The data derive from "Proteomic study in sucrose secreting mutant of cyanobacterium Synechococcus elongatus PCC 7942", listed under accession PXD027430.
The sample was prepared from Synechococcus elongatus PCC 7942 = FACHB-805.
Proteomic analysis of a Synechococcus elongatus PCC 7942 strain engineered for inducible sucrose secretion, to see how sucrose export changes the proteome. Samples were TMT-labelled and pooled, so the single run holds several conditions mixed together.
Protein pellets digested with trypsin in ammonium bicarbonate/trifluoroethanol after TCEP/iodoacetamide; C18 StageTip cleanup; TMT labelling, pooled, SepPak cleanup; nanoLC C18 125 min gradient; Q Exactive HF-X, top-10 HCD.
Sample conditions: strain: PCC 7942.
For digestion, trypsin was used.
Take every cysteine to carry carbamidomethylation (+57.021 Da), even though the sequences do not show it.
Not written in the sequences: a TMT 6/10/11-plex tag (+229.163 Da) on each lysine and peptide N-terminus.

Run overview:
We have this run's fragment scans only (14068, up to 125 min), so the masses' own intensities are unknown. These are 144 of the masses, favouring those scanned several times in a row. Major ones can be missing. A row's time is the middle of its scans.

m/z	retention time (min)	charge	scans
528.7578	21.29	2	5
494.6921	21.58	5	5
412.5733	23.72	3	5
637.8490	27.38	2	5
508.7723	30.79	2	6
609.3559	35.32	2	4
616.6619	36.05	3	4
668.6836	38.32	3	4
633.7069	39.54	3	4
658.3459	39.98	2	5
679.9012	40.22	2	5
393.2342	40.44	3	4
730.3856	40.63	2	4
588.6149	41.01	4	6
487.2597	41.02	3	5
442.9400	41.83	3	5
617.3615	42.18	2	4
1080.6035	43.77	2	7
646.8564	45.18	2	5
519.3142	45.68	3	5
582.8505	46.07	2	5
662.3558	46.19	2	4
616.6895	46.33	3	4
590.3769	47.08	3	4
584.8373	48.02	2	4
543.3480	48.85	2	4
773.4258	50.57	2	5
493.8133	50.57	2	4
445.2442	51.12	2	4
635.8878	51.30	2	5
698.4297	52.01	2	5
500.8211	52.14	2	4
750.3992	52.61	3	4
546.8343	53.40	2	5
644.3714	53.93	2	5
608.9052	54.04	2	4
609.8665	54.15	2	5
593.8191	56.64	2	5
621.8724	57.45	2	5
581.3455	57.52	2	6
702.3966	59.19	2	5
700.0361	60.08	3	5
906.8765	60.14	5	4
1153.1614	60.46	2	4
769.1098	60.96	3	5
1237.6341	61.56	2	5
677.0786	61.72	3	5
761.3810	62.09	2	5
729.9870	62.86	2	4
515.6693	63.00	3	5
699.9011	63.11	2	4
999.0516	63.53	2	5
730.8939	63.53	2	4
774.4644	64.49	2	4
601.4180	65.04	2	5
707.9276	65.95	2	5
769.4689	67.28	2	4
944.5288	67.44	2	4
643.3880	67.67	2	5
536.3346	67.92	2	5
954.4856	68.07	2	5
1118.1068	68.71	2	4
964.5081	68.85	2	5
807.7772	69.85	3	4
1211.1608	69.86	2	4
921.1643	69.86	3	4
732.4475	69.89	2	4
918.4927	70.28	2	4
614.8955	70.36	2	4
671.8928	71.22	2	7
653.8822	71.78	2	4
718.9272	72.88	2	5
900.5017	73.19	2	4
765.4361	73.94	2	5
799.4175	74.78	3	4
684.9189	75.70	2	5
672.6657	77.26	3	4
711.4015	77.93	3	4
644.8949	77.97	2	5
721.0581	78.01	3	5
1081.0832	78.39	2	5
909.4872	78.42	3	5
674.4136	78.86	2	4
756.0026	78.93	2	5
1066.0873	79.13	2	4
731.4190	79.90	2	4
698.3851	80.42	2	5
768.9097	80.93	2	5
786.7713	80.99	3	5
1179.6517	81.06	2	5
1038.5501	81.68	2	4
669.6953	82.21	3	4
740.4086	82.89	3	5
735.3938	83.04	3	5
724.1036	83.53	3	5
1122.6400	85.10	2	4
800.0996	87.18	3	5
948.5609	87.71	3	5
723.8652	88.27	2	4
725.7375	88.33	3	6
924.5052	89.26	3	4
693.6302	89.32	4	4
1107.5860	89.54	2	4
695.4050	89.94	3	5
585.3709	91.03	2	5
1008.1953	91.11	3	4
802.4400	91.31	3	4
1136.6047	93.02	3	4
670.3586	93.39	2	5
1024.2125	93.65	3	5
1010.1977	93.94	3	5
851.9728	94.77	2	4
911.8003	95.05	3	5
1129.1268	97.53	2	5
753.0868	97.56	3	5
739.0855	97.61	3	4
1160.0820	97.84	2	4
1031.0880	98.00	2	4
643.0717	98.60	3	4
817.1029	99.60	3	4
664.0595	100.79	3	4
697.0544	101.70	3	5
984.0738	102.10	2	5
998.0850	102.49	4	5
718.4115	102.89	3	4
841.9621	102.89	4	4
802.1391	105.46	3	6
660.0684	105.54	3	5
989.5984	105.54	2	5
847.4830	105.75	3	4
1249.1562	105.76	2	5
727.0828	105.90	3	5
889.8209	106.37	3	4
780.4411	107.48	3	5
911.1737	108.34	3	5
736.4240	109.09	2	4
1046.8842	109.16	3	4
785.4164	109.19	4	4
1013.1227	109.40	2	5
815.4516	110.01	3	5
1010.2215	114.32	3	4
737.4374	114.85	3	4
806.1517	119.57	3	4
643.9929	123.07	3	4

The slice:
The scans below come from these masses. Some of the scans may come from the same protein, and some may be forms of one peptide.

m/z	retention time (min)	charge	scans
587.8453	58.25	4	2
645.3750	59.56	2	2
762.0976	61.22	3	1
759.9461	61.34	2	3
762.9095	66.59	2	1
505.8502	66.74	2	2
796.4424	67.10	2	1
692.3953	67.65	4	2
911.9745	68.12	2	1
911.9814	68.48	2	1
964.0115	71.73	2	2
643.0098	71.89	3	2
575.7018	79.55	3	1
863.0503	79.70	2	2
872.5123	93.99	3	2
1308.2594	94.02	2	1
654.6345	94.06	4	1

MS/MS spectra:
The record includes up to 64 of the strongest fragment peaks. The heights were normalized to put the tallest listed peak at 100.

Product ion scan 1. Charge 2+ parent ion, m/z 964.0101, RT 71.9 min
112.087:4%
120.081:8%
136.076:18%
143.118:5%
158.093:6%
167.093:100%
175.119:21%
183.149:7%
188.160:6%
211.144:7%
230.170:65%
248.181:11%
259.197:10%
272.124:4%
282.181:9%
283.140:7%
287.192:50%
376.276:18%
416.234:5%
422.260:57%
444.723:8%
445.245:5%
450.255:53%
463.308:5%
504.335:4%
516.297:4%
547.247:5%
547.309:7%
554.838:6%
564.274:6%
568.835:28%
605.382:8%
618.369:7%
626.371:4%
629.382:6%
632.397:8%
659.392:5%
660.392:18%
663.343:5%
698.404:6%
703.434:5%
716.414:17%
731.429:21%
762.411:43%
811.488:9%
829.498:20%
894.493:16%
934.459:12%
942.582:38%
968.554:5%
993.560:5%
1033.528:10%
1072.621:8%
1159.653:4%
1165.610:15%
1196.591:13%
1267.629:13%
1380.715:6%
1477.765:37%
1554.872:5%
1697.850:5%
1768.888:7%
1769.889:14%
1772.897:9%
Plausible peptides: {"GYPLAYVGDVVGTGSSR": "almost certain"}
Protein: Aconitate hydratase B (Synpcc7942_0903, Q31PT6)
Explained peaks:
112.087:4% = Imm-R-NH3
120.081:8% = ?
136.076:18% = Imm-Y
143.118:5% = ?
158.093:6% = y1-NH3
167.093:100% = ?
175.119:21% = y1
183.149:7% = int. PL-CO
188.160:6% = ?
211.144:7% = int. PL
230.170:65% = tag ion
248.181:11% = ?
259.197:10% = a1
272.124:4% = int. VGD
282.181:9% = int. PLA
283.140:7% = ?
287.192:50% = b1
376.276:18% = ?
416.234:5% = ?
422.260:57% = a2
444.723:8% = ?
445.245:5% = int. YPLA
450.255:53% = b2
463.308:5% = ?
504.335:4% = ?
516.297:4% = ?
547.247:5% = y6-NH3
547.309:7% = b3
554.838:6% = ?
564.274:6% = y6
568.835:28% = ?
605.382:8% = ?
618.369:7% = ?
626.371:4% = ?
629.382:6% = ?
632.397:8% = a4
659.392:5% = ?
660.392:18% = b4
663.343:5% = y7
698.404:6% = ?
703.434:5% = a5
716.414:17% = ?
731.429:21% = b5
762.411:43% = y8
811.488:9% = ?
829.498:20% = ?
894.493:16% = b6
934.459:12% = y10
942.582:38% = ?
968.554:5% = ?
993.560:5% = b7
1033.528:10% = y11
1072.621:8% = ?
1159.653:4% = ?
1165.610:15% = b9
1196.591:13% = y12
1267.629:13% = y13
1380.715:6% = y14
1477.765:37% = y15
1554.872:5% = ?
1697.850:5% = ?
1768.888:7% = ?
1769.889:14% = ?
1772.897:9% = ?

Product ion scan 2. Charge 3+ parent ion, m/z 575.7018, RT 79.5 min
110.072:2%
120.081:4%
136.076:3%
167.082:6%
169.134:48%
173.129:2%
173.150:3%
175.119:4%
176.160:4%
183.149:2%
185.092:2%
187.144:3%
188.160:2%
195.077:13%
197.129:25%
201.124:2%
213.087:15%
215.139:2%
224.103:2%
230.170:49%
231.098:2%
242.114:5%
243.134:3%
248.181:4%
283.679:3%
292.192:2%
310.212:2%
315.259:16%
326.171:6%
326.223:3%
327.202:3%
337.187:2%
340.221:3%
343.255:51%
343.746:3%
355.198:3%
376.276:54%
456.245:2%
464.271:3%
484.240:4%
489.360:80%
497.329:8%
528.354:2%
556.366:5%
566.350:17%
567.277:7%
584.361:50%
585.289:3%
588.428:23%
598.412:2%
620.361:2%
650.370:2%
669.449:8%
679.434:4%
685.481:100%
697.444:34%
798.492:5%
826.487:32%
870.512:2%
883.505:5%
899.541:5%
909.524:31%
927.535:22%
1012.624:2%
Plausible peptides: {"LPGSLETIPVLK": "almost certain"}
Protein: Aconitate hydratase B (Synpcc7942_0903, Q31PT6)
Explained peaks:
110.072:2% = ?
120.081:4% = ?
136.076:3% = ?
167.082:6% = ?
169.134:48% = int. PV-CO
173.129:2% = int. SL-CO
173.150:3% = ?
175.119:4% = ?
176.160:4% = ?
183.149:2% = ?
185.092:2% = ?
187.144:3% = int. TI-CO
188.160:2% = ?
195.077:13% = ?
197.129:25% = int. PV
201.124:2% = int. SL
213.087:15% = int. ET-H2O
215.139:2% = int. TI
224.103:2% = int. PGS-H2O
230.170:49% = tag ion
231.098:2% = int. ET
242.114:5% = int. PGS
243.134:3% = int. LE
248.181:4% = ?
283.679:3% = ?
292.192:2% = ?
310.212:2% = int. IPV
315.259:16% = a1
326.171:6% = ?
326.223:3% = ?
327.202:3% = ?
337.187:2% = ?
340.221:3% = ?
343.255:51% = b1
343.746:3% = ?
355.198:3% = int. PGSL
376.276:54% = y1
456.245:2% = ?
464.271:3% = ?
484.240:4% = int. PGSLE
489.360:80% = y2
497.329:8% = b3
528.354:2% = ?
556.366:5% = a4
566.350:17% = b4-H2O
567.277:7% = ?
584.361:50% = b4
585.289:3% = int. PGSLET
588.428:23% = y3
598.412:2% = ?
620.361:2% = ?
650.370:2% = ?
669.449:8% = a5
679.434:4% = b5-H2O
685.481:100% = y4
697.444:34% = b5
798.492:5% = a6
826.487:32% = b6
870.512:2% = ?
883.505:5% = ?
899.541:5% = a7
909.524:31% = b7-H2O
927.535:22% = b7
1012.624:2% = ?

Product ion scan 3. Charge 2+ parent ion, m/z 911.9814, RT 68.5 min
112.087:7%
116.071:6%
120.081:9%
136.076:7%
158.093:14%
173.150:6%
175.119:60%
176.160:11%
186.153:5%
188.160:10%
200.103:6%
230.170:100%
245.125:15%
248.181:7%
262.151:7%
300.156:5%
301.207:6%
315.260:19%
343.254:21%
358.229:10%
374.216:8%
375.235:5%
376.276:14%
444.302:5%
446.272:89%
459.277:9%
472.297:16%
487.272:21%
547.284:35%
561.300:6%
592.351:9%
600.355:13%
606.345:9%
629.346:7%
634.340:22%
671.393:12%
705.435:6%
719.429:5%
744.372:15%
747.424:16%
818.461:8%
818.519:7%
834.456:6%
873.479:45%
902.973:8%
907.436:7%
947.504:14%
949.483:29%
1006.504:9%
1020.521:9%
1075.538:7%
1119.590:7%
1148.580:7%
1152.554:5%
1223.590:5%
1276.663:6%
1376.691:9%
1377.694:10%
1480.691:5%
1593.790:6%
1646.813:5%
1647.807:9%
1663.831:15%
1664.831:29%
Plausible peptides: {"LEQAFELTDATAER": "highly likely"}
Protein: Aconitate hydratase B (Synpcc7942_0903, Q31PT6)
Explained peaks:
112.087:7% = Imm-R-NH3
116.071:6% = ?
120.081:9% = Imm-F
136.076:7% = ?
158.093:14% = y1-NH3
173.150:6% = ?
175.119:60% = y1
176.160:11% = ?
186.153:5% = ?
188.160:10% = ?
200.103:6% = ?
230.170:100% = tag ion
245.125:15% = ?
248.181:7% = ?
262.151:7% = ?
300.156:5% = ?
301.207:6% = ?
315.260:19% = a1
343.254:21% = b1
358.229:10% = ?
374.216:8% = ?
375.235:5% = ?
376.276:14% = ?
444.302:5% = a2
446.272:89% = ?
459.277:9% = ?
472.297:16% = b2
487.272:21% = ?
547.284:35% = y5
561.300:6% = ?
592.351:9% = ?
600.355:13% = b3
606.345:9% = ?
629.346:7% = ?
634.340:22% = ?
671.393:12% = b4
705.435:6% = ?
719.429:5% = ?
744.372:15% = ?
747.424:16% = ?
818.461:8% = b5
818.519:7% = ?
834.456:6% = ?
873.479:45% = ?
902.973:8% = parent-H2O 2+
907.436:7% = ?
947.504:14% = b6
949.483:29% = ?
1006.504:9% = ?
1020.521:9% = ?
1075.538:7% = ?
1119.590:7% = ?
1148.580:7% = ?
1152.554:5% = y10
1223.590:5% = y11
1276.663:6% = b9
1376.691:9% = ?
1377.694:10% = ?
1480.691:5% = y13
1593.790:6% = ?
1646.813:5% = ?
1647.807:9% = ?
1663.831:15% = ?
1664.831:29% = ?

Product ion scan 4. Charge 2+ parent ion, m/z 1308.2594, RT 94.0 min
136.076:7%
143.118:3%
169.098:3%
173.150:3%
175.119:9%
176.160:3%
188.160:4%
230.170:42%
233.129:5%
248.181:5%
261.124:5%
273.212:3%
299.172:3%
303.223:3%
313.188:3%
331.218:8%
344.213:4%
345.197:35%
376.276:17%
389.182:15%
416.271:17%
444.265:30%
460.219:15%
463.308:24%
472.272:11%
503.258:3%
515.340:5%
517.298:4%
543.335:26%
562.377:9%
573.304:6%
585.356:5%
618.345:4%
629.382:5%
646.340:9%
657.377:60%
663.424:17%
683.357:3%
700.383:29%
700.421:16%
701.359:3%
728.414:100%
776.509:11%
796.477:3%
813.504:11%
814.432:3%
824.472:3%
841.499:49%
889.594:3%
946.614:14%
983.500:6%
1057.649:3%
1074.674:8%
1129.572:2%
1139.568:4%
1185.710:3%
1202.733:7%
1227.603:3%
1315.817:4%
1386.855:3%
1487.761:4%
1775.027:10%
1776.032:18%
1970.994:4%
Plausible peptides: {"DVVNAIPYQAIQQGLLTVSK": "almost certain"}
Protein: Aconitate hydratase B (Synpcc7942_0903, Q31PT6)
Explained peaks:
136.076:7% = Imm-Y
143.118:3% = ?
169.098:3% = ?
173.150:3% = ?
175.119:9% = ?
176.160:3% = ?
188.160:4% = ?
230.170:42% = tag ion
233.129:5% = int. PY-CO
248.181:5% = ?
261.124:5% = int. PY
273.212:3% = ?
299.172:3% = int. NAI
303.223:3% = ?
313.188:3% = int. VVN
331.218:8% = ?
344.213:4% = ?
345.197:35% = b1
376.276:17% = y1
389.182:15% = int. PYQ
416.271:17% = a2
444.265:30% = b2
460.219:15% = int. PYQA
463.308:24% = y2
472.272:11% = ?
503.258:3% = ?
515.340:5% = a3
517.298:4% = ?
543.335:26% = b3
562.377:9% = y3
573.304:6% = int. PYQAI
585.356:5% = ?
618.345:4% = ?
629.382:5% = a4
646.340:9% = ?
657.377:60% = b4
663.424:17% = y4
683.357:3% = ?
700.383:29% = ?
700.421:16% = a5
701.359:3% = int. PYQAIQ
728.414:100% = b5
776.509:11% = y5
796.477:3% = ?
813.504:11% = a6
814.432:3% = ?
824.472:3% = b6-NH3
841.499:49% = b6
889.594:3% = y6
946.614:14% = y7
983.500:6% = ?
1057.649:3% = y8-NH3
1074.674:8% = y8
1129.572:2% = ?
1139.568:4% = ?
1185.710:3% = y9-NH3
1202.733:7% = y9
1227.603:3% = ?
1315.817:4% = y10
1386.855:3% = y11
1487.761:4% = ?
1775.027:10% = y14
1776.032:18% = y14 isotope
1970.994:4% = ?

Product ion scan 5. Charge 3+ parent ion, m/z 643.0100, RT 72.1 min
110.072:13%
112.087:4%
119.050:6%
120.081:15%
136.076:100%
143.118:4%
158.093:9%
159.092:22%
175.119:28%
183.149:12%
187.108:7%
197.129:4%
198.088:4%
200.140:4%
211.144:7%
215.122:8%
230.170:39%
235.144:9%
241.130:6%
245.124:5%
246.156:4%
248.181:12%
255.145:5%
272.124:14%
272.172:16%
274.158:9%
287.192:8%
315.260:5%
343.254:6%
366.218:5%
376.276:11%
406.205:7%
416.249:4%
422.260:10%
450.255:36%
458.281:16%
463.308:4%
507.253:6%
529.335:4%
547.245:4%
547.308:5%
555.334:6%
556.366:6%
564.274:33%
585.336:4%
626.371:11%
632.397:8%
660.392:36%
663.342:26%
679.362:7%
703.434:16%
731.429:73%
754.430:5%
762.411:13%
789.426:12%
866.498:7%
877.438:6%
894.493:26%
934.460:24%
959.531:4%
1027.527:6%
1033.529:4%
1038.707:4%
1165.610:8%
The same neutral mass as scan 1, in a different charge state and at about the same time. Shared peaks include that scan's b6, b9, y1, y6, y7, y8, y10 and y11.
Plausible peptides: {"GYPLAYVGDVVGTGSSR": "almost certain"}
Protein: Aconitate hydratase B (Synpcc7942_0903, Q31PT6)
Explained peaks:
110.072:13% = ?
112.087:4% = Imm-R-NH3
119.050:6% = ?
120.081:15% = ?
136.076:100% = Imm-Y
143.118:4% = ?
158.093:9% = y1-NH3
159.092:22% = ?
175.119:28% = y1
183.149:12% = int. PL-CO
187.108:7% = ?
197.129:4% = ?
198.088:4% = ?
200.140:4% = ?
211.144:7% = int. PL
215.122:8% = ?
230.170:39% = tag ion
235.144:9% = ?
241.130:6% = ?
245.124:5% = y2-NH3
246.156:4% = ?
248.181:12% = ?
255.145:5% = ?
272.124:14% = int. VGD
272.172:16% = ?
274.158:9% = ?
287.192:8% = b1
315.260:5% = ?
343.254:6% = ?
366.218:5% = ?
376.276:11% = ?
406.205:7% = y4
416.249:4% = ?
422.260:10% = a2
450.255:36% = b2
458.281:16% = ?
463.308:4% = ?
507.253:6% = y5
529.335:4% = ?
547.245:4% = y6-NH3
547.308:5% = b3
555.334:6% = ?
556.366:6% = ?
564.274:33% = y6
585.336:4% = ?
626.371:11% = ?
632.397:8% = a4
660.392:36% = b4
663.342:26% = y7
679.362:7% = ?
703.434:16% = a5
731.429:73% = b5
754.430:5% = ?
762.411:13% = y8
789.426:12% = ?
866.498:7% = a6
877.438:6% = y9
894.493:26% = b6
934.460:24% = y10
959.531:4% = ?
1027.527:6% = ?
1033.529:4% = y11
1038.707:4% = ?
1165.610:8% = b9
Looks chimeric with: LDPAQSEGIGFAIEPR, 3+, precursor 643.68. Ions: y2 272.172, b2 458.281, b3 555.334, y5 585.336, b4 626.371, b5 754.430, y7 789.426, y9 959.531, b8 1027.527

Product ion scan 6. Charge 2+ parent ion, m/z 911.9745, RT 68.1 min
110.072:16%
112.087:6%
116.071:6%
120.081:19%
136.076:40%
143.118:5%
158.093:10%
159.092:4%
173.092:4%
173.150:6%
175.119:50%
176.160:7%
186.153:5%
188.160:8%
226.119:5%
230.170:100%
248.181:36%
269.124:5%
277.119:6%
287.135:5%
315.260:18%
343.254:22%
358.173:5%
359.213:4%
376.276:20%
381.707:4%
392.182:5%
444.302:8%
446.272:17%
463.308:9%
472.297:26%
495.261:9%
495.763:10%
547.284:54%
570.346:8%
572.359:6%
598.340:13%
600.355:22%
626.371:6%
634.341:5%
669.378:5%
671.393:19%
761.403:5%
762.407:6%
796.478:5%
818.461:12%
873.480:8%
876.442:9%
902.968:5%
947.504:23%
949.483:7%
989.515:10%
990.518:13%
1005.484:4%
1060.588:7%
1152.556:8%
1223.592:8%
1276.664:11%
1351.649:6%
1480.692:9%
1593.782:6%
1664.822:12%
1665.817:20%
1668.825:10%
Same precursor as scan 3 and at about the same time. Recurring here: scan 3's b5, b6, b9, y1, y5, y10, y11 and y13.
Plausible peptides: {"LEQAFELTDATAER": "almost certain"}
Protein: Aconitate hydratase B (Synpcc7942_0903, Q31PT6)
Explained peaks:
110.072:16% = ?
112.087:6% = Imm-R-NH3
116.071:6% = ?
120.081:19% = Imm-F
136.076:40% = ?
143.118:5% = ?
158.093:10% = y1-NH3
159.092:4% = ?
173.092:4% = int. AT
173.150:6% = ?
175.119:50% = y1
176.160:7% = ?
186.153:5% = ?
188.160:8% = ?
226.119:5% = ?
230.170:100% = tag ion
248.181:36% = ?
269.124:5% = ?
277.119:6% = int. FE
287.135:5% = y2-NH3
315.260:18% = a1
343.254:22% = b1
358.173:5% = y3-NH3
359.213:4% = ?
376.276:20% = ?
381.707:4% = ?
392.182:5% = ?
444.302:8% = a2
446.272:17% = ?
463.308:9% = ?
472.297:26% = b2
495.261:9% = ?
495.763:10% = ?
547.284:54% = y5
570.346:8% = ?
572.359:6% = a3
598.340:13% = ?
600.355:22% = b3
626.371:6% = ?
634.341:5% = ?
669.378:5% = ?
671.393:19% = b4
761.403:5% = ?
762.407:6% = ?
796.478:5% = ?
818.461:12% = b5
873.480:8% = ?
876.442:9% = y8
902.968:5% = parent-H2O 2+
947.504:23% = b6
949.483:7% = ?
989.515:10% = ?
990.518:13% = ?
1005.484:4% = y9
1060.588:7% = b7
1152.556:8% = y10
1223.592:8% = y11
1276.664:11% = b9
1351.649:6% = y12
1480.692:9% = y13
1593.782:6% = ?
1664.822:12% = ?
1665.817:20% = ?
1668.825:10% = ?

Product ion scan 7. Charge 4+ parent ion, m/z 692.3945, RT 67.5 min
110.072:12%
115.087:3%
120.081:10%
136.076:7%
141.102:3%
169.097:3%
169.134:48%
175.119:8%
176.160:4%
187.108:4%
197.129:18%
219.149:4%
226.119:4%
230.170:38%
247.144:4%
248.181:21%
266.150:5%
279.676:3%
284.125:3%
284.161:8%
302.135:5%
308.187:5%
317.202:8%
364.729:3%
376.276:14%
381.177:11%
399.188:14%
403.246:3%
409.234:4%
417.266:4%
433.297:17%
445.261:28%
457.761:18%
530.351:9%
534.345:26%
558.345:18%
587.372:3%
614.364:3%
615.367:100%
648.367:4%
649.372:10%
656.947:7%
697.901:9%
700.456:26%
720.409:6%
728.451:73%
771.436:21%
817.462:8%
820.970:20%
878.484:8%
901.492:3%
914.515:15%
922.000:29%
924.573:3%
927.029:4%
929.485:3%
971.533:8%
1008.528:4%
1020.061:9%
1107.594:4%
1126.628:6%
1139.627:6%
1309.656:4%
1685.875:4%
Plausible peptides: {"SQLGLPVSDVFVRPQPPADTGK": "almost certain"}
Protein: Aconitate hydratase B (Synpcc7942_0903, Q31PT6)
Explained peaks:
110.072:12% = ?
115.087:3% = ?
120.081:10% = Imm-F
136.076:7% = ?
141.102:3% = int. PA-CO
169.097:3% = int. PA
169.134:48% = int. PV-CO
175.119:8% = ?
176.160:4% = ?
187.108:4% = int. VS
197.129:18% = int. PV
219.149:4% = int. VF-CO
226.119:4% = int. PQ
230.170:38% = tag ion
247.144:4% = int. VF
248.181:21% = ?
266.150:5% = int. PPA
279.676:3% = ?
284.125:3% = int. PAD
284.161:8% = int. PVS
302.135:5% = int. VSD
308.187:5% = ?
317.202:8% = b1
364.729:3% = ?
376.276:14% = y1
381.177:11% = int. PPAD
399.188:14% = int. PVSD
403.246:3% = int. FVR
409.234:4% = y6 2+
417.266:4% = a2
433.297:17% = y2
445.261:28% = b2
457.761:18% = y7 2+
530.351:9% = a3
534.345:26% = y3
558.345:18% = b3
587.372:3% = a4
614.364:3% = ?
615.367:100% = b4
648.367:4% = y10 2+
649.372:10% = y4
656.947:7% = ?
697.901:9% = y11 2+
700.456:26% = a5
720.409:6% = y5
728.451:73% = b5
771.436:21% = y12 2+
817.462:8% = y6
820.970:20% = y13 2+
878.484:8% = y14 2+
901.492:3% = ?
914.515:15% = y7
922.000:29% = y15 2+
924.573:3% = b7
927.029:4% = b15 2+
929.485:3% = ?
971.533:8% = y16 2+
1008.528:4% = ?
1020.061:9% = y17 2+
1107.594:4% = ?
1126.628:6% = b9
1139.627:6% = y9
1309.656:4% = ?
1685.875:4% = ?

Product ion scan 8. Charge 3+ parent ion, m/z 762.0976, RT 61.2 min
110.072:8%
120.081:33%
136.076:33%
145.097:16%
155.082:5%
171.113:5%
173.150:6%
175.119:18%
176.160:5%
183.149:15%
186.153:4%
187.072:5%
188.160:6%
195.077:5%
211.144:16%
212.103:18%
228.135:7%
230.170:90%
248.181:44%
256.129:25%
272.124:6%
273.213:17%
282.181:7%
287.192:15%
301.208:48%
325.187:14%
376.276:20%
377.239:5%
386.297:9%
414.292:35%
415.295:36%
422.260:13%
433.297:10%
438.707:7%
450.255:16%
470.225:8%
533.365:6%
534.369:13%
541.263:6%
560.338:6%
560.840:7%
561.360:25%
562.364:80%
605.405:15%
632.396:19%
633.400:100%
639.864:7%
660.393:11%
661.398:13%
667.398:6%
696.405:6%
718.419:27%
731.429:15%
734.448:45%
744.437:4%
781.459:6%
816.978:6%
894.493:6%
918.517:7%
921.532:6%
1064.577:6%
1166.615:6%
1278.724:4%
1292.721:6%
Compared with scan 5, this peptide measures about 357.26 Da heavier. Recurring here: that scan's b1, b2, b4, b5 and b6. Moved by the same mass: that scan's y6 to 921.532 (y7 here).
Plausible peptides: {"GYPLAYVGDVVGTGSSRK": "highly likely"}
Protein: Aconitate hydratase B (Synpcc7942_0903, Q31PT6)
Explained peaks:
110.072:8% = ?
120.081:33% = ?
136.076:33% = Imm-Y
145.097:16% = ?
155.082:5% = ?
171.113:5% = ?
173.150:6% = ?
175.119:18% = ?
176.160:5% = ?
183.149:15% = ?
186.153:4% = ?
187.072:5% = ?
188.160:6% = ?
195.077:5% = ?
211.144:16% = ?
212.103:18% = ?
228.135:7% = ?
230.170:90% = tag ion
248.181:44% = ?
256.129:25% = ?
272.124:6% = ?
273.213:17% = ?
282.181:7% = ?
287.192:15% = b1
301.208:48% = ?
325.187:14% = ?
376.276:20% = y1
377.239:5% = ?
386.297:9% = ?
414.292:35% = ?
415.295:36% = ?
422.260:13% = a2
433.297:10% = ?
438.707:7% = ?
450.255:16% = b2
470.225:8% = ?
533.365:6% = ?
534.369:13% = ?
541.263:6% = ?
560.338:6% = y9 2+
560.840:7% = y9 2+ isotope
561.360:25% = ?
562.364:80% = ?
605.405:15% = ?
632.396:19% = a4
633.400:100% = ?
639.864:7% = ?
660.393:11% = b4
661.398:13% = ?
667.398:6% = ?
696.405:6% = ?
718.419:27% = ?
731.429:15% = b5
734.448:45% = ?
744.437:4% = ?
781.459:6% = ?
816.978:6% = ?
894.493:6% = b6
918.517:7% = ?
921.532:6% = y7
1064.577:6% = ?
1166.615:6% = ?
1278.724:4% = ?
1292.721:6% = ?

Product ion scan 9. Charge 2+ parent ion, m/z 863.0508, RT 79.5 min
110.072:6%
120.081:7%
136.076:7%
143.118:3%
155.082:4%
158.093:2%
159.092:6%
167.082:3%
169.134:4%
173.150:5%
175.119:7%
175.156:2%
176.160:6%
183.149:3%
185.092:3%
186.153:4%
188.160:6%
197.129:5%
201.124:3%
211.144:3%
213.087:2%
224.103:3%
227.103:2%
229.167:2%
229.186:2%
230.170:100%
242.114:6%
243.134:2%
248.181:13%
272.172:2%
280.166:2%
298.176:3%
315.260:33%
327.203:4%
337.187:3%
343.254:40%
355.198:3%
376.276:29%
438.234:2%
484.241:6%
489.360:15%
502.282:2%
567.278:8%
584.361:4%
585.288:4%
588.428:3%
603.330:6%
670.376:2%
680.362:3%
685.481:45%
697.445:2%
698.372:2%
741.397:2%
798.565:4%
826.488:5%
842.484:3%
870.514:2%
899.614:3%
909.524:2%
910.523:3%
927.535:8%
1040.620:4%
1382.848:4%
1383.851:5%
Same neutral mass as scan 2, in a different charge state and at about the same time. Shared peaks include that scan's b4, b5, b6, b7, y1, y2, y3 and y4.
Plausible peptides: {"LPGSLETIPVLK": "almost certain"}
Protein: Aconitate hydratase B (Synpcc7942_0903, Q31PT6)
Explained peaks:
110.072:6% = ?
120.081:7% = ?
136.076:7% = ?
143.118:3% = ?
155.082:4% = int. PG
158.093:2% = ?
159.092:6% = ?
167.082:3% = ?
169.134:4% = int. PV-CO
173.150:5% = ?
175.119:7% = ?
175.156:2% = ?
176.160:6% = ?
183.149:3% = int. IP-CO
185.092:3% = ?
186.153:4% = ?
188.160:6% = ?
197.129:5% = int. PV
201.124:3% = int. SL
211.144:3% = int. IP
213.087:2% = ?
224.103:3% = int. PGS-H2O
227.103:2% = ?
229.167:2% = ?
229.186:2% = ?
230.170:100% = tag ion
242.114:6% = int. PGS
243.134:2% = int. LE
248.181:13% = ?
272.172:2% = ?
280.166:2% = ?
298.176:3% = ?
315.260:33% = a1
327.203:4% = ?
337.187:3% = ?
343.254:40% = b1
355.198:3% = int. PGSL
376.276:29% = y1
438.234:2% = ?
484.241:6% = int. PGSLE
489.360:15% = y2
502.282:2% = ?
567.278:8% = ?
584.361:4% = b4
585.288:4% = int. PGSLET
588.428:3% = y3
603.330:6% = ?
670.376:2% = ?
680.362:3% = ?
685.481:45% = y4
697.445:2% = b5
698.372:2% = ?
741.397:2% = ?
798.565:4% = y5
826.488:5% = b6
842.484:3% = ?
870.514:2% = ?
899.614:3% = y6
909.524:2% = b7-H2O
910.523:3% = ?
927.535:8% = b7
1040.620:4% = b8
1382.848:4% = y11
1383.851:5% = y11 isotope

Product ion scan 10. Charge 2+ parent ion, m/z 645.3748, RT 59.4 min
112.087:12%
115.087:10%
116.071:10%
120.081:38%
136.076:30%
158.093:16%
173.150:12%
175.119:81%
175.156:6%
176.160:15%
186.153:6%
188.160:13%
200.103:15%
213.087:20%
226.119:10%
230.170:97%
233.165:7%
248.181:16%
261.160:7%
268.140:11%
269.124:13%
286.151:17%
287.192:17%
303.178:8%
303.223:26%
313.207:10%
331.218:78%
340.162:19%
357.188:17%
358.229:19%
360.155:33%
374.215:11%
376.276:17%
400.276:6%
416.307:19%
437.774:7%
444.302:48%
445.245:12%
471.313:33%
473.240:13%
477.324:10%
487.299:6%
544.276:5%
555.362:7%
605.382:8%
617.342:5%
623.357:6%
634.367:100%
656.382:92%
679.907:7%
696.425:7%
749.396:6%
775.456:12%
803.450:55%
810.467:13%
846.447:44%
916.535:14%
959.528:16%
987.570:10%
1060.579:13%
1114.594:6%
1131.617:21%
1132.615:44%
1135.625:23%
Plausible peptides: {"TLPDFIAQR": "almost certain"}
Protein: Aconitate hydratase B (Synpcc7942_0903, Q31PT6)
Explained peaks:
112.087:12% = Imm-R-NH3
115.087:10% = ?
116.071:10% = ?
120.081:38% = Imm-F
136.076:30% = ?
158.093:16% = y1-NH3
173.150:12% = ?
175.119:81% = y1
175.156:6% = ?
176.160:15% = ?
186.153:6% = ?
188.160:13% = ?
200.103:15% = int. AQ
213.087:20% = int. PD
226.119:10% = ?
230.170:97% = tag ion
233.165:7% = int. FI-CO
248.181:16% = ?
261.160:7% = int. FI
268.140:11% = ?
269.124:13% = ?
286.151:17% = y2-NH3
287.192:17% = ?
303.178:8% = y2
303.223:26% = a1
313.207:10% = ?
331.218:78% = b1
340.162:19% = ?
357.188:17% = y3-NH3
358.229:19% = ?
360.155:33% = int. PDF
374.215:11% = y3
376.276:17% = ?
400.276:6% = ?
416.307:19% = a2
437.774:7% = ?
444.302:48% = b2
445.245:12% = ?
471.313:33% = ?
473.240:13% = int. LPDF
477.324:10% = ?
487.299:6% = y4
544.276:5% = int. PDFIA
555.362:7% = ?
605.382:8% = ?
617.342:5% = y5-NH3
623.357:6% = ?
634.367:100% = y5
656.382:92% = b4
679.907:7% = ?
696.425:7% = ?
749.396:6% = y6
775.456:12% = a5
803.450:55% = b5
810.467:13% = ?
846.447:44% = y7
916.535:14% = b6
959.528:16% = y8
987.570:10% = b7
1060.579:13% = ?
1114.594:6% = ?
1131.617:21% = ?
1132.615:44% = ?
1135.625:23% = ?

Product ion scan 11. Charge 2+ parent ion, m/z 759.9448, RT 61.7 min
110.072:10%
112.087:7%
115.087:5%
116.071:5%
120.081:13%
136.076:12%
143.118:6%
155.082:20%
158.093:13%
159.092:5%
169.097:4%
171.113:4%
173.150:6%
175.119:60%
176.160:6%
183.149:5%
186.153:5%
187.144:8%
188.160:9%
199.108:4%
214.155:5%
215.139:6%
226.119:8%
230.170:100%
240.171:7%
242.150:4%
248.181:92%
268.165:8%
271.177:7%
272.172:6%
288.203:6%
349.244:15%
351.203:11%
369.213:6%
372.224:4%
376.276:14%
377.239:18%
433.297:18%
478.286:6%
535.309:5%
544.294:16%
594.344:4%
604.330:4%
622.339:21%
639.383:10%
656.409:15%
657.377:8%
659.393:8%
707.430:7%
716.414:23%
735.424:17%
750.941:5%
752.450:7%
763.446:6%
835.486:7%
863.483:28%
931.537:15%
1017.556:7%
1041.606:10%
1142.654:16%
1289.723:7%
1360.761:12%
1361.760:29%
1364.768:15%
Plausible peptides: {"FTGSLQPGITLR": "almost certain"}
Protein: Aconitate hydratase B (Synpcc7942_0903, Q31PT6)
Explained peaks:
110.072:10% = ?
112.087:7% = Imm-R-NH3
115.087:5% = ?
116.071:5% = ?
120.081:13% = Imm-F
136.076:12% = ?
143.118:6% = ?
155.082:20% = ?
158.093:13% = y1-NH3
159.092:5% = ?
169.097:4% = ?
171.113:4% = ?
173.150:6% = ?
175.119:60% = y1
176.160:6% = ?
183.149:5% = ?
186.153:5% = ?
187.144:8% = ?
188.160:9% = ?
199.108:4% = ?
214.155:5% = ?
215.139:6% = ?
226.119:8% = ?
230.170:100% = tag ion
240.171:7% = ?
242.150:4% = ?
248.181:92% = ?
268.165:8% = int. PGI
271.177:7% = y2-NH3
272.172:6% = ?
288.203:6% = y2
349.244:15% = a1
351.203:11% = ?
369.213:6% = int. PGIT
372.224:4% = y3-NH3
376.276:14% = ?
377.239:18% = b1
433.297:18% = ?
478.286:6% = b2
535.309:5% = b3
544.294:16% = ?
594.344:4% = a4
604.330:4% = b4-H2O
622.339:21% = b4
639.383:10% = y6-NH3
656.409:15% = y6
657.377:8% = ?
659.393:8% = ?
707.430:7% = a5
716.414:23% = ?
735.424:17% = b5
750.941:5% = parent-H2O 2+
752.450:7% = ?
763.446:6% = ?
835.486:7% = a6
863.483:28% = b6
931.537:15% = ?
1017.556:7% = b8
1041.606:10% = y10
1142.654:16% = y11
1289.723:7% = ?
1360.761:12% = ?
1361.760:29% = ?
1364.768:15% = ?

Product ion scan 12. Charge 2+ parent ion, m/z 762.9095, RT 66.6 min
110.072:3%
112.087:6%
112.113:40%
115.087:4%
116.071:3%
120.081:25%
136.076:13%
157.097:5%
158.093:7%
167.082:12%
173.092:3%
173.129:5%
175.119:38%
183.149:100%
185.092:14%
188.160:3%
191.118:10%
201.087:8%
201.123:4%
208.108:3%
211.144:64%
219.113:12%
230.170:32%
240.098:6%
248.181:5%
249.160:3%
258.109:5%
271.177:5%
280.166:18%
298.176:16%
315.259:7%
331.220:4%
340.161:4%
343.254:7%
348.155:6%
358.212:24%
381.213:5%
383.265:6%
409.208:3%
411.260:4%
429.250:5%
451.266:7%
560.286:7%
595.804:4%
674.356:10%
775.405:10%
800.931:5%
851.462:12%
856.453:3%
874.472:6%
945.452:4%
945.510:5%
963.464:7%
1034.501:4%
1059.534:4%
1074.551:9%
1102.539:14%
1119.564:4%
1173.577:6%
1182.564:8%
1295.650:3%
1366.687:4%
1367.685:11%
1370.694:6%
Plausible peptides: {"LSEDTVAEYLR": "almost certain"}
Protein: Aconitate hydratase B (Synpcc7942_0903, Q31PT6)
Explained peaks:
110.072:3% = ?
112.087:6% = Imm-R-NH3
112.113:40% = ?
115.087:4% = ?
116.071:3% = ?
120.081:25% = ?
136.076:13% = Imm-Y
157.097:5% = ?
158.093:7% = y1-NH3
167.082:12% = ?
173.092:3% = ?
173.129:5% = ?
175.119:38% = y1
183.149:100% = ?
185.092:14% = ?
188.160:3% = ?
191.118:10% = ?
201.087:8% = ?
201.123:4% = ?
208.108:3% = ?
211.144:64% = ?
219.113:12% = ?
230.170:32% = tag ion
240.098:6% = ?
248.181:5% = ?
249.160:3% = ?
258.109:5% = ?
271.177:5% = y2-NH3
280.166:18% = ?
298.176:16% = ?
315.259:7% = a1
331.220:4% = ?
340.161:4% = ?
343.254:7% = b1
348.155:6% = ?
358.212:24% = ?
381.213:5% = ?
383.265:6% = ?
409.208:3% = ?
411.260:4% = ?
429.250:5% = ?
451.266:7% = y3
560.286:7% = ?
595.804:4% = ?
674.356:10% = b4
775.405:10% = b5
800.931:5% = ?
851.462:12% = y7
856.453:3% = ?
874.472:6% = b6
945.452:4% = ?
945.510:5% = b7
963.464:7% = ?
1034.501:4% = ?
1059.534:4% = ?
1074.551:9% = b8
1102.539:14% = ?
1119.564:4% = ?
1173.577:6% = ?
1182.564:8% = y10
1295.650:3% = ?
1366.687:4% = ?
1367.685:11% = ?
1370.694:6% = ?

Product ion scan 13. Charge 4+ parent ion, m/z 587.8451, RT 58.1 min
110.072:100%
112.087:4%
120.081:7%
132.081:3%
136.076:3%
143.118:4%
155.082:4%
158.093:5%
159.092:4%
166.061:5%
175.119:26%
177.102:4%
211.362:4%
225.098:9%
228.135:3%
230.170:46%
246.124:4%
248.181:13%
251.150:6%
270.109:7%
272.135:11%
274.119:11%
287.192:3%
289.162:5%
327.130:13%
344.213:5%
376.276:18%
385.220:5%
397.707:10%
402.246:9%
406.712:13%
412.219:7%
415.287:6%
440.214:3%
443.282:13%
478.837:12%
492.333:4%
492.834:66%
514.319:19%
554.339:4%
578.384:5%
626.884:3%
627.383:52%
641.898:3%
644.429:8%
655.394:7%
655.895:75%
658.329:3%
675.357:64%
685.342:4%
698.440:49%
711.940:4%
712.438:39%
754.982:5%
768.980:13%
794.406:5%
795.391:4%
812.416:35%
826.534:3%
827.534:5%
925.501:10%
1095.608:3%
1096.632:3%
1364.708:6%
Plausible peptides: {"GGVALKPGDGIIHSWLNR": "almost certain"}
Protein: Aconitate hydratase B (Synpcc7942_0903, Q31PT6)
Explained peaks:
110.072:100% = Imm-H
112.087:4% = Imm-R-NH3
120.081:7% = ?
132.081:3% = ?
136.076:3% = ?
143.118:4% = ?
155.082:4% = int. PG
158.093:5% = y1-NH3
159.092:4% = Imm-W
166.061:5% = ?
175.119:26% = y1
177.102:4% = ?
211.362:4% = ?
225.098:9% = int. HS
228.135:3% = int. LN
230.170:46% = tag ion
246.124:4% = int. SW-CO
248.181:13% = ?
251.150:6% = int. IH
270.109:7% = int. PGD
272.135:11% = y2-NH3
274.119:11% = int. SW
287.192:3% = b1
289.162:5% = y2
327.130:13% = int. PGDG
344.213:5% = b2
376.276:18% = ?
385.220:5% = y3-NH3
397.707:10% = y6-H2O 2+
402.246:9% = y3
406.712:13% = y6 2+
412.219:7% = ?
415.287:6% = a3
440.214:3% = int. PGDGI
443.282:13% = b3
478.837:12% = ?
492.333:4% = ?
492.834:66% = b6 2+
514.319:19% = b4
554.339:4% = ?
578.384:5% = ?
626.884:3% = ?
627.383:52% = b9 2+
641.898:3% = ?
644.429:8% = ?
655.394:7% = ?
655.895:75% = b10 2+
658.329:3% = y5-NH3
675.357:64% = y5
685.342:4% = ?
698.440:49% = ?
711.940:4% = ?
712.438:39% = b11 2+
754.982:5% = ?
768.980:13% = b12 2+
794.406:5% = y6-H2O
795.391:4% = y6-NH3
812.416:35% = y6
826.534:3% = ?
827.534:5% = ?
925.501:10% = y7
1095.608:3% = y9
1096.632:3% = ?
1364.708:6% = y12

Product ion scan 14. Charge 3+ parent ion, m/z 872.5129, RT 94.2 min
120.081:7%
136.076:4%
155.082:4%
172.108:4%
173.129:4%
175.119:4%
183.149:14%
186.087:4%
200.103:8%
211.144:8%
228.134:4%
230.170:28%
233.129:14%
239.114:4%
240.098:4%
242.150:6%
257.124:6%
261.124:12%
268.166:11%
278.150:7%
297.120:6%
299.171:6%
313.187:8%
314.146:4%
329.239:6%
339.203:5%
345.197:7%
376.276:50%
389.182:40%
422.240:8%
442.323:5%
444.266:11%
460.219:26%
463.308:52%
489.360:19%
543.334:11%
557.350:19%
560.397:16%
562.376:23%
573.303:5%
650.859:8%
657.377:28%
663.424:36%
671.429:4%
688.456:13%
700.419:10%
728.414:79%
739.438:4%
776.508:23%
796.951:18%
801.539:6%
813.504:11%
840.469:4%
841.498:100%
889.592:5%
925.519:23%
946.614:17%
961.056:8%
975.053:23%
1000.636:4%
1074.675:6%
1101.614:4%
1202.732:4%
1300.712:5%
Same neutral mass as scan 4, at another charge and at about the same time. Recurring here: that scan's y2, y3, y4, y5, y6, y7, y8 and y9.
Plausible peptides: {"DVVNAIPYQAIQQGLLTVSK": "almost certain"}
Protein: Aconitate hydratase B (Synpcc7942_0903, Q31PT6)
Explained peaks:
120.081:7% = ?
136.076:4% = Imm-Y
155.082:4% = ?
172.108:4% = int. QA-CO
173.129:4% = ?
175.119:4% = ?
183.149:14% = int. IP-CO
186.087:4% = int. NA
200.103:8% = int. QA
211.144:8% = int. IP
228.134:4% = ?
230.170:28% = tag ion
233.129:14% = int. PY-CO
239.114:4% = ?
240.098:4% = ?
242.150:6% = int. IQ
257.124:6% = int. QQ
261.124:12% = int. PY
268.166:11% = ?
278.150:7% = ?
297.120:6% = ?
299.171:6% = int. NAI
313.187:8% = int. VVN
314.146:4% = int. QQG
329.239:6% = ?
339.203:5% = ?
345.197:7% = b1
376.276:50% = y1
389.182:40% = int. PYQ
422.240:8% = ?
442.323:5% = ?
444.266:11% = b2
460.219:26% = int. PYQA
463.308:52% = y2
489.360:19% = ?
543.334:11% = b3
557.350:19% = ?
560.397:16% = ?
562.376:23% = y3
573.303:5% = int. PYQAI
650.859:8% = ?
657.377:28% = b4
663.424:36% = y4
671.429:4% = ?
688.456:13% = ?
700.419:10% = a5
728.414:79% = b5
739.438:4% = ?
776.508:23% = y5
796.951:18% = ?
801.539:6% = ?
813.504:11% = a6
840.469:4% = ?
841.498:100% = b6
889.592:5% = y6
925.519:23% = ?
946.614:17% = y7
961.056:8% = ?
975.053:23% = ?
1000.636:4% = ?
1074.675:6% = y8
1101.614:4% = b8
1202.732:4% = y9
1300.712:5% = b10

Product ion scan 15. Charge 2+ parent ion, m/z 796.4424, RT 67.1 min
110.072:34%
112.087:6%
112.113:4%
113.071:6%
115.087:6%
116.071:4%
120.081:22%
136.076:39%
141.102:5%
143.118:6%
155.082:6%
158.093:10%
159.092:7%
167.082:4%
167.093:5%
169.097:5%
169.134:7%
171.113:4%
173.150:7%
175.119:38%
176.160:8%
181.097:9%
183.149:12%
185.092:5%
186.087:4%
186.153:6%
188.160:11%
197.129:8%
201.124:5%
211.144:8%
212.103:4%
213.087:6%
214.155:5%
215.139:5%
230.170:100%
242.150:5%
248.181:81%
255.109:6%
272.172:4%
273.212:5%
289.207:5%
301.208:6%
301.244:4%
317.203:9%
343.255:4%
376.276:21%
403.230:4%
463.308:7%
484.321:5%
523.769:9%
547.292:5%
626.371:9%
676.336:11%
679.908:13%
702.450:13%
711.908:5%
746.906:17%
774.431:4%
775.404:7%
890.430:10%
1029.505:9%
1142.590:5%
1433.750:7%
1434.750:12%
Plausible peptides: {"STEEVDRILTTV": "highly likely"}
Protein: Aconitate hydratase B (Synpcc7942_0903, Q31PT6)
Explained peaks:
110.072:34% = ?
112.087:6% = Imm-R-NH3
112.113:4% = ?
113.071:6% = ?
115.087:6% = ?
116.071:4% = ?
120.081:22% = ?
136.076:39% = ?
141.102:5% = ?
143.118:6% = ?
155.082:6% = ?
158.093:10% = ?
159.092:7% = ?
167.082:4% = ?
167.093:5% = ?
169.097:5% = ?
169.134:7% = ?
171.113:4% = ?
173.150:7% = ?
175.119:38% = ?
176.160:8% = ?
181.097:9% = ?
183.149:12% = ?
185.092:5% = ?
186.087:4% = ?
186.153:6% = ?
188.160:11% = ?
197.129:8% = ?
201.124:5% = y2-H2O
211.144:8% = ?
212.103:4% = ?
213.087:6% = ?
214.155:5% = ?
215.139:5% = ?
230.170:100% = tag ion
242.150:5% = ?
248.181:81% = ?
255.109:6% = ?
272.172:4% = ?
273.212:5% = ?
289.207:5% = a1
301.208:6% = ?
301.244:4% = ?
317.203:9% = b1
343.255:4% = ?
376.276:21% = ?
403.230:4% = ?
463.308:7% = ?
484.321:5% = ?
523.769:9% = b7 2+
547.292:5% = b3
626.371:9% = ?
676.336:11% = b4
679.908:13% = ?
702.450:13% = y6
711.908:5% = ?
746.906:17% = ?
774.431:4% = ?
775.404:7% = b5
890.430:10% = b6
1029.505:9% = b7-NH3
1142.590:5% = b8-NH3
1433.750:7% = ?
1434.750:12% = ?

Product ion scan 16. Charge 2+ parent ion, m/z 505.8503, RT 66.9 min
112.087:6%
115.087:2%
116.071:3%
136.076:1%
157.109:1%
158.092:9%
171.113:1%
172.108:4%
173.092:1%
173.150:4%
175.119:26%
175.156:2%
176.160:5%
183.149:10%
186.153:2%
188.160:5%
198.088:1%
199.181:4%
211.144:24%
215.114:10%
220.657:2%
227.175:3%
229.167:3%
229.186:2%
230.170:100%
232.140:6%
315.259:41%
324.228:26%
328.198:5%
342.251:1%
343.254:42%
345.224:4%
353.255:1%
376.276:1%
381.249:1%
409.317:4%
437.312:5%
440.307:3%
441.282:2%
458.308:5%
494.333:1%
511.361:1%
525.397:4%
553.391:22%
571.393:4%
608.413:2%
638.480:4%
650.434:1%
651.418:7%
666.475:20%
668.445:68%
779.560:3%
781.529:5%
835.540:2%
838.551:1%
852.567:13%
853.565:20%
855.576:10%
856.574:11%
Plausible peptides: {"IPLLIGR": "almost certain"}
Protein: Aconitate hydratase B (Synpcc7942_0903, Q31PT6)
Explained peaks:
112.087:6% = Imm-R-NH3
115.087:2% = ?
116.071:3% = ?
136.076:1% = ?
157.109:1% = y1-H2O
158.092:9% = y1-NH3
171.113:1% = int. IG
172.108:4% = ?
173.092:1% = ?
173.150:4% = ?
175.119:26% = y1
175.156:2% = ?
176.160:5% = ?
183.149:10% = int. PL-CO
186.153:2% = ?
188.160:5% = ?
198.088:1% = ?
199.181:4% = int. LL-CO
211.144:24% = int. PL
215.114:10% = y2-NH3
220.657:2% = ?
227.175:3% = int. LL
229.167:3% = ?
229.186:2% = ?
230.170:100% = tag ion
232.140:6% = y2
315.259:41% = a1
324.228:26% = int. PLL
328.198:5% = y3-NH3
342.251:1% = ?
343.254:42% = b1
345.224:4% = y3
353.255:1% = ?
376.276:1% = ?
381.249:1% = ?
409.317:4% = ?
437.312:5% = int. PLLI
440.307:3% = b2
441.282:2% = y4-NH3
458.308:5% = y4
494.333:1% = int. PLLIG
511.361:1% = ?
525.397:4% = a3
553.391:22% = b3
571.393:4% = y5
608.413:2% = ?
638.480:4% = a4
650.434:1% = ?
651.418:7% = y6-NH3
666.475:20% = b4
668.445:68% = y6
779.560:3% = b5
781.529:5% = ?
835.540:2% = ?
838.551:1% = ?
852.567:13% = ?
853.565:20% = ?
855.576:10% = ?
856.574:11% = ?

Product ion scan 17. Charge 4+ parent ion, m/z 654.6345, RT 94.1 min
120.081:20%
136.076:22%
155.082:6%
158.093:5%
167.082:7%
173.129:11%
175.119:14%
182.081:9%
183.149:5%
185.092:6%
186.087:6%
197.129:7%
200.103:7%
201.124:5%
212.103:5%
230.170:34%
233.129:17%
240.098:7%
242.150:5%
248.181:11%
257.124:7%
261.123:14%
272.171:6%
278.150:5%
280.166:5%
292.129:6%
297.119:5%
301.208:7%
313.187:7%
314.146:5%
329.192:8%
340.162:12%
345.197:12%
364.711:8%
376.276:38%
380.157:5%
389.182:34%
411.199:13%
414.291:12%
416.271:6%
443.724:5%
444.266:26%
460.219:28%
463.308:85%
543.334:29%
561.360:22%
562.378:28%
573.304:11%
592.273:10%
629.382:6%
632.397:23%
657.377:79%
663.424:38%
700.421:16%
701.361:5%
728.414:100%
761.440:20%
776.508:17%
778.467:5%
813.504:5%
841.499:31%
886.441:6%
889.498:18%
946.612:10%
The same neutral mass as scan 4, in a different charge state and at about the same time. The peaks in common include that scan's b5, b6, y1, y2, y3, y4, y5 and y7.
Plausible peptides: {"DVVNAIPYQAIQQGLLTVSK": "almost certain"}
Protein: Aconitate hydratase B (Synpcc7942_0903, Q31PT6)
Explained peaks:
120.081:20% = ?
136.076:22% = Imm-Y
155.082:6% = ?
158.093:5% = int. NA-CO
167.082:7% = ?
173.129:11% = int. TV-CO
175.119:14% = ?
182.081:9% = ?
183.149:5% = ?
185.092:6% = ?
186.087:6% = int. NA
197.129:7% = ?
200.103:7% = int. QA
201.124:5% = int. TV
212.103:5% = ?
230.170:34% = tag ion
233.129:17% = int. PY-CO
240.098:7% = ?
242.150:5% = int. IQ
248.181:11% = ?
257.124:7% = int. QQ
261.123:14% = int. PY
272.171:6% = ?
278.150:5% = ?
280.166:5% = ?
292.129:6% = int. YQ
297.119:5% = ?
301.208:7% = ?
313.187:7% = int. VVN
314.146:5% = int. QQG
329.192:8% = ?
340.162:12% = ?
345.197:12% = b1
364.711:8% = ?
376.276:38% = y1
380.157:5% = ?
389.182:34% = int. PYQ
411.199:13% = ?
414.291:12% = ?
416.271:6% = a2
443.724:5% = ?
444.266:26% = b2
460.219:28% = int. PYQA
463.308:85% = y2
543.334:29% = b3
561.360:22% = ?
562.378:28% = y3
573.304:11% = int. PYQAI
592.273:10% = ?
629.382:6% = a4
632.397:23% = ?
657.377:79% = b4
663.424:38% = y4
700.421:16% = a5
701.361:5% = int. PYQAIQ
728.414:100% = b5
761.440:20% = ?
776.508:17% = y5
778.467:5% = ?
813.504:5% = a6
841.499:31% = b6
886.441:6% = ?
889.498:18% = ?
946.612:10% = y7

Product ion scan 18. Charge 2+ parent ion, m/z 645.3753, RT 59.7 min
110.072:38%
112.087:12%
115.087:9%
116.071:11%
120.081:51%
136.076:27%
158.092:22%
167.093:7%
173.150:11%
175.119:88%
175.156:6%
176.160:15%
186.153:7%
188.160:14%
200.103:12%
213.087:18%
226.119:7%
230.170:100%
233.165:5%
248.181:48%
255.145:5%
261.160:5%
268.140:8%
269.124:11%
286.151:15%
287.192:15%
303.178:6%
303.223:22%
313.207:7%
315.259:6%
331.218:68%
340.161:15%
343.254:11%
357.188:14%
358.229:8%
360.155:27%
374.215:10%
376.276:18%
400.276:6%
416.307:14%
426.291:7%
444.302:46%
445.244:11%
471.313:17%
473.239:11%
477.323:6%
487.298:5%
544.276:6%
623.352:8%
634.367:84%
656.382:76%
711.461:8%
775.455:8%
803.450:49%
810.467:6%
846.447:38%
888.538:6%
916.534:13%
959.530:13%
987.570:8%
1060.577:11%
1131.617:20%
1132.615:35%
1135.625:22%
The same precursor as scan 10 and at about the same time. Recurring here: that scan's b7, y1, y2, y3, y4, y5, y7 and y8.
Plausible peptides: {"TLPDFIAQR": "almost certain"}
Protein: Aconitate hydratase B (Synpcc7942_0903, Q31PT6)
Explained peaks:
110.072:38% = ?
112.087:12% = Imm-R-NH3
115.087:9% = ?
116.071:11% = ?
120.081:51% = Imm-F
136.076:27% = ?
158.092:22% = y1-NH3
167.093:7% = ?
173.150:11% = ?
175.119:88% = y1
175.156:6% = ?
176.160:15% = ?
186.153:7% = ?
188.160:14% = ?
200.103:12% = int. AQ
213.087:18% = int. PD
226.119:7% = ?
230.170:100% = tag ion
233.165:5% = int. FI-CO
248.181:48% = ?
255.145:5% = ?
261.160:5% = int. FI
268.140:8% = ?
269.124:11% = ?
286.151:15% = y2-NH3
287.192:15% = ?
303.178:6% = y2
303.223:22% = a1
313.207:7% = ?
315.259:6% = ?
331.218:68% = b1
340.161:15% = ?
343.254:11% = ?
357.188:14% = y3-NH3
358.229:8% = ?
360.155:27% = int. PDF
374.215:10% = y3
376.276:18% = ?
400.276:6% = ?
416.307:14% = a2
426.291:7% = b2-H2O
444.302:46% = b2
445.244:11% = ?
471.313:17% = ?
473.239:11% = int. LPDF
477.323:6% = ?
487.298:5% = y4
544.276:6% = int. PDFIA
623.352:8% = ?
634.367:84% = y5
656.382:76% = b4
711.461:8% = ?
775.455:8% = a5
803.450:49% = b5
810.467:6% = ?
846.447:38% = y7
888.538:6% = a6
916.534:13% = b6
959.530:13% = y8
987.570:8% = b7
1060.577:11% = ?
1131.617:20% = ?
1132.615:35% = ?
1135.625:22% = ?

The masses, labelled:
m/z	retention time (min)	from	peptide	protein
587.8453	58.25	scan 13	GGVALKPGDGIIHSWLNR	Aconitate hydratase B (Q31PT6)
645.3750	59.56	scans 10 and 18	TLPDFIAQR	Aconitate hydratase B (Q31PT6)
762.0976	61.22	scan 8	GYPLAYVGDVVGTGSSRK	Aconitate hydratase B (Q31PT6)
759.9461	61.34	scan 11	FTGSLQPGITLR	Aconitate hydratase B (Q31PT6)
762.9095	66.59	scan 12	LSEDTVAEYLR	Aconitate hydratase B (Q31PT6)
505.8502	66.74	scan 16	IPLLIGR	Aconitate hydratase B (Q31PT6)
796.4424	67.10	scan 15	STEEVDRILTTV	Aconitate hydratase B (Q31PT6)
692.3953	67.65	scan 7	SQLGLPVSDVFVRPQPPADTGK	Aconitate hydratase B (Q31PT6)
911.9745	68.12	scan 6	LEQAFELTDATAER	Aconitate hydratase B (Q31PT6)
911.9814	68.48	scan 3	LEQAFELTDATAER	Aconitate hydratase B (Q31PT6)
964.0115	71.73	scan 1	GYPLAYVGDVVGTGSSR	Aconitate hydratase B (Q31PT6)
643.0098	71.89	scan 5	GYPLAYVGDVVGTGSSR	Aconitate hydratase B (Q31PT6)
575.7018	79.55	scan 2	LPGSLETIPVLK	Aconitate hydratase B (Q31PT6)
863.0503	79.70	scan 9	LPGSLETIPVLK	Aconitate hydratase B (Q31PT6)
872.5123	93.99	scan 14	DVVNAIPYQAIQQGLLTVSK	Aconitate hydratase B (Q31PT6)
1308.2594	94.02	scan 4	DVVNAIPYQAIQQGLLTVSK	Aconitate hydratase B (Q31PT6)
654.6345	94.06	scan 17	DVVNAIPYQAIQQGLLTVSK	Aconitate hydratase B (Q31PT6)

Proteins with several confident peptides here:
- Scans 1, 2, 3, 4, 5, 6, 7, 8, 9, 10, 11, 12, 13, 14, 15, 16, 17 and 18: 12 peptides of Aconitate hydratase B (Synpcc7942_0903, Q31PT6). These scans cover residues 207-218, 221-238, 335-341, 349-370, 449-475, 526-557, 579-592, 601-611 and 850-861 of its 861 residues.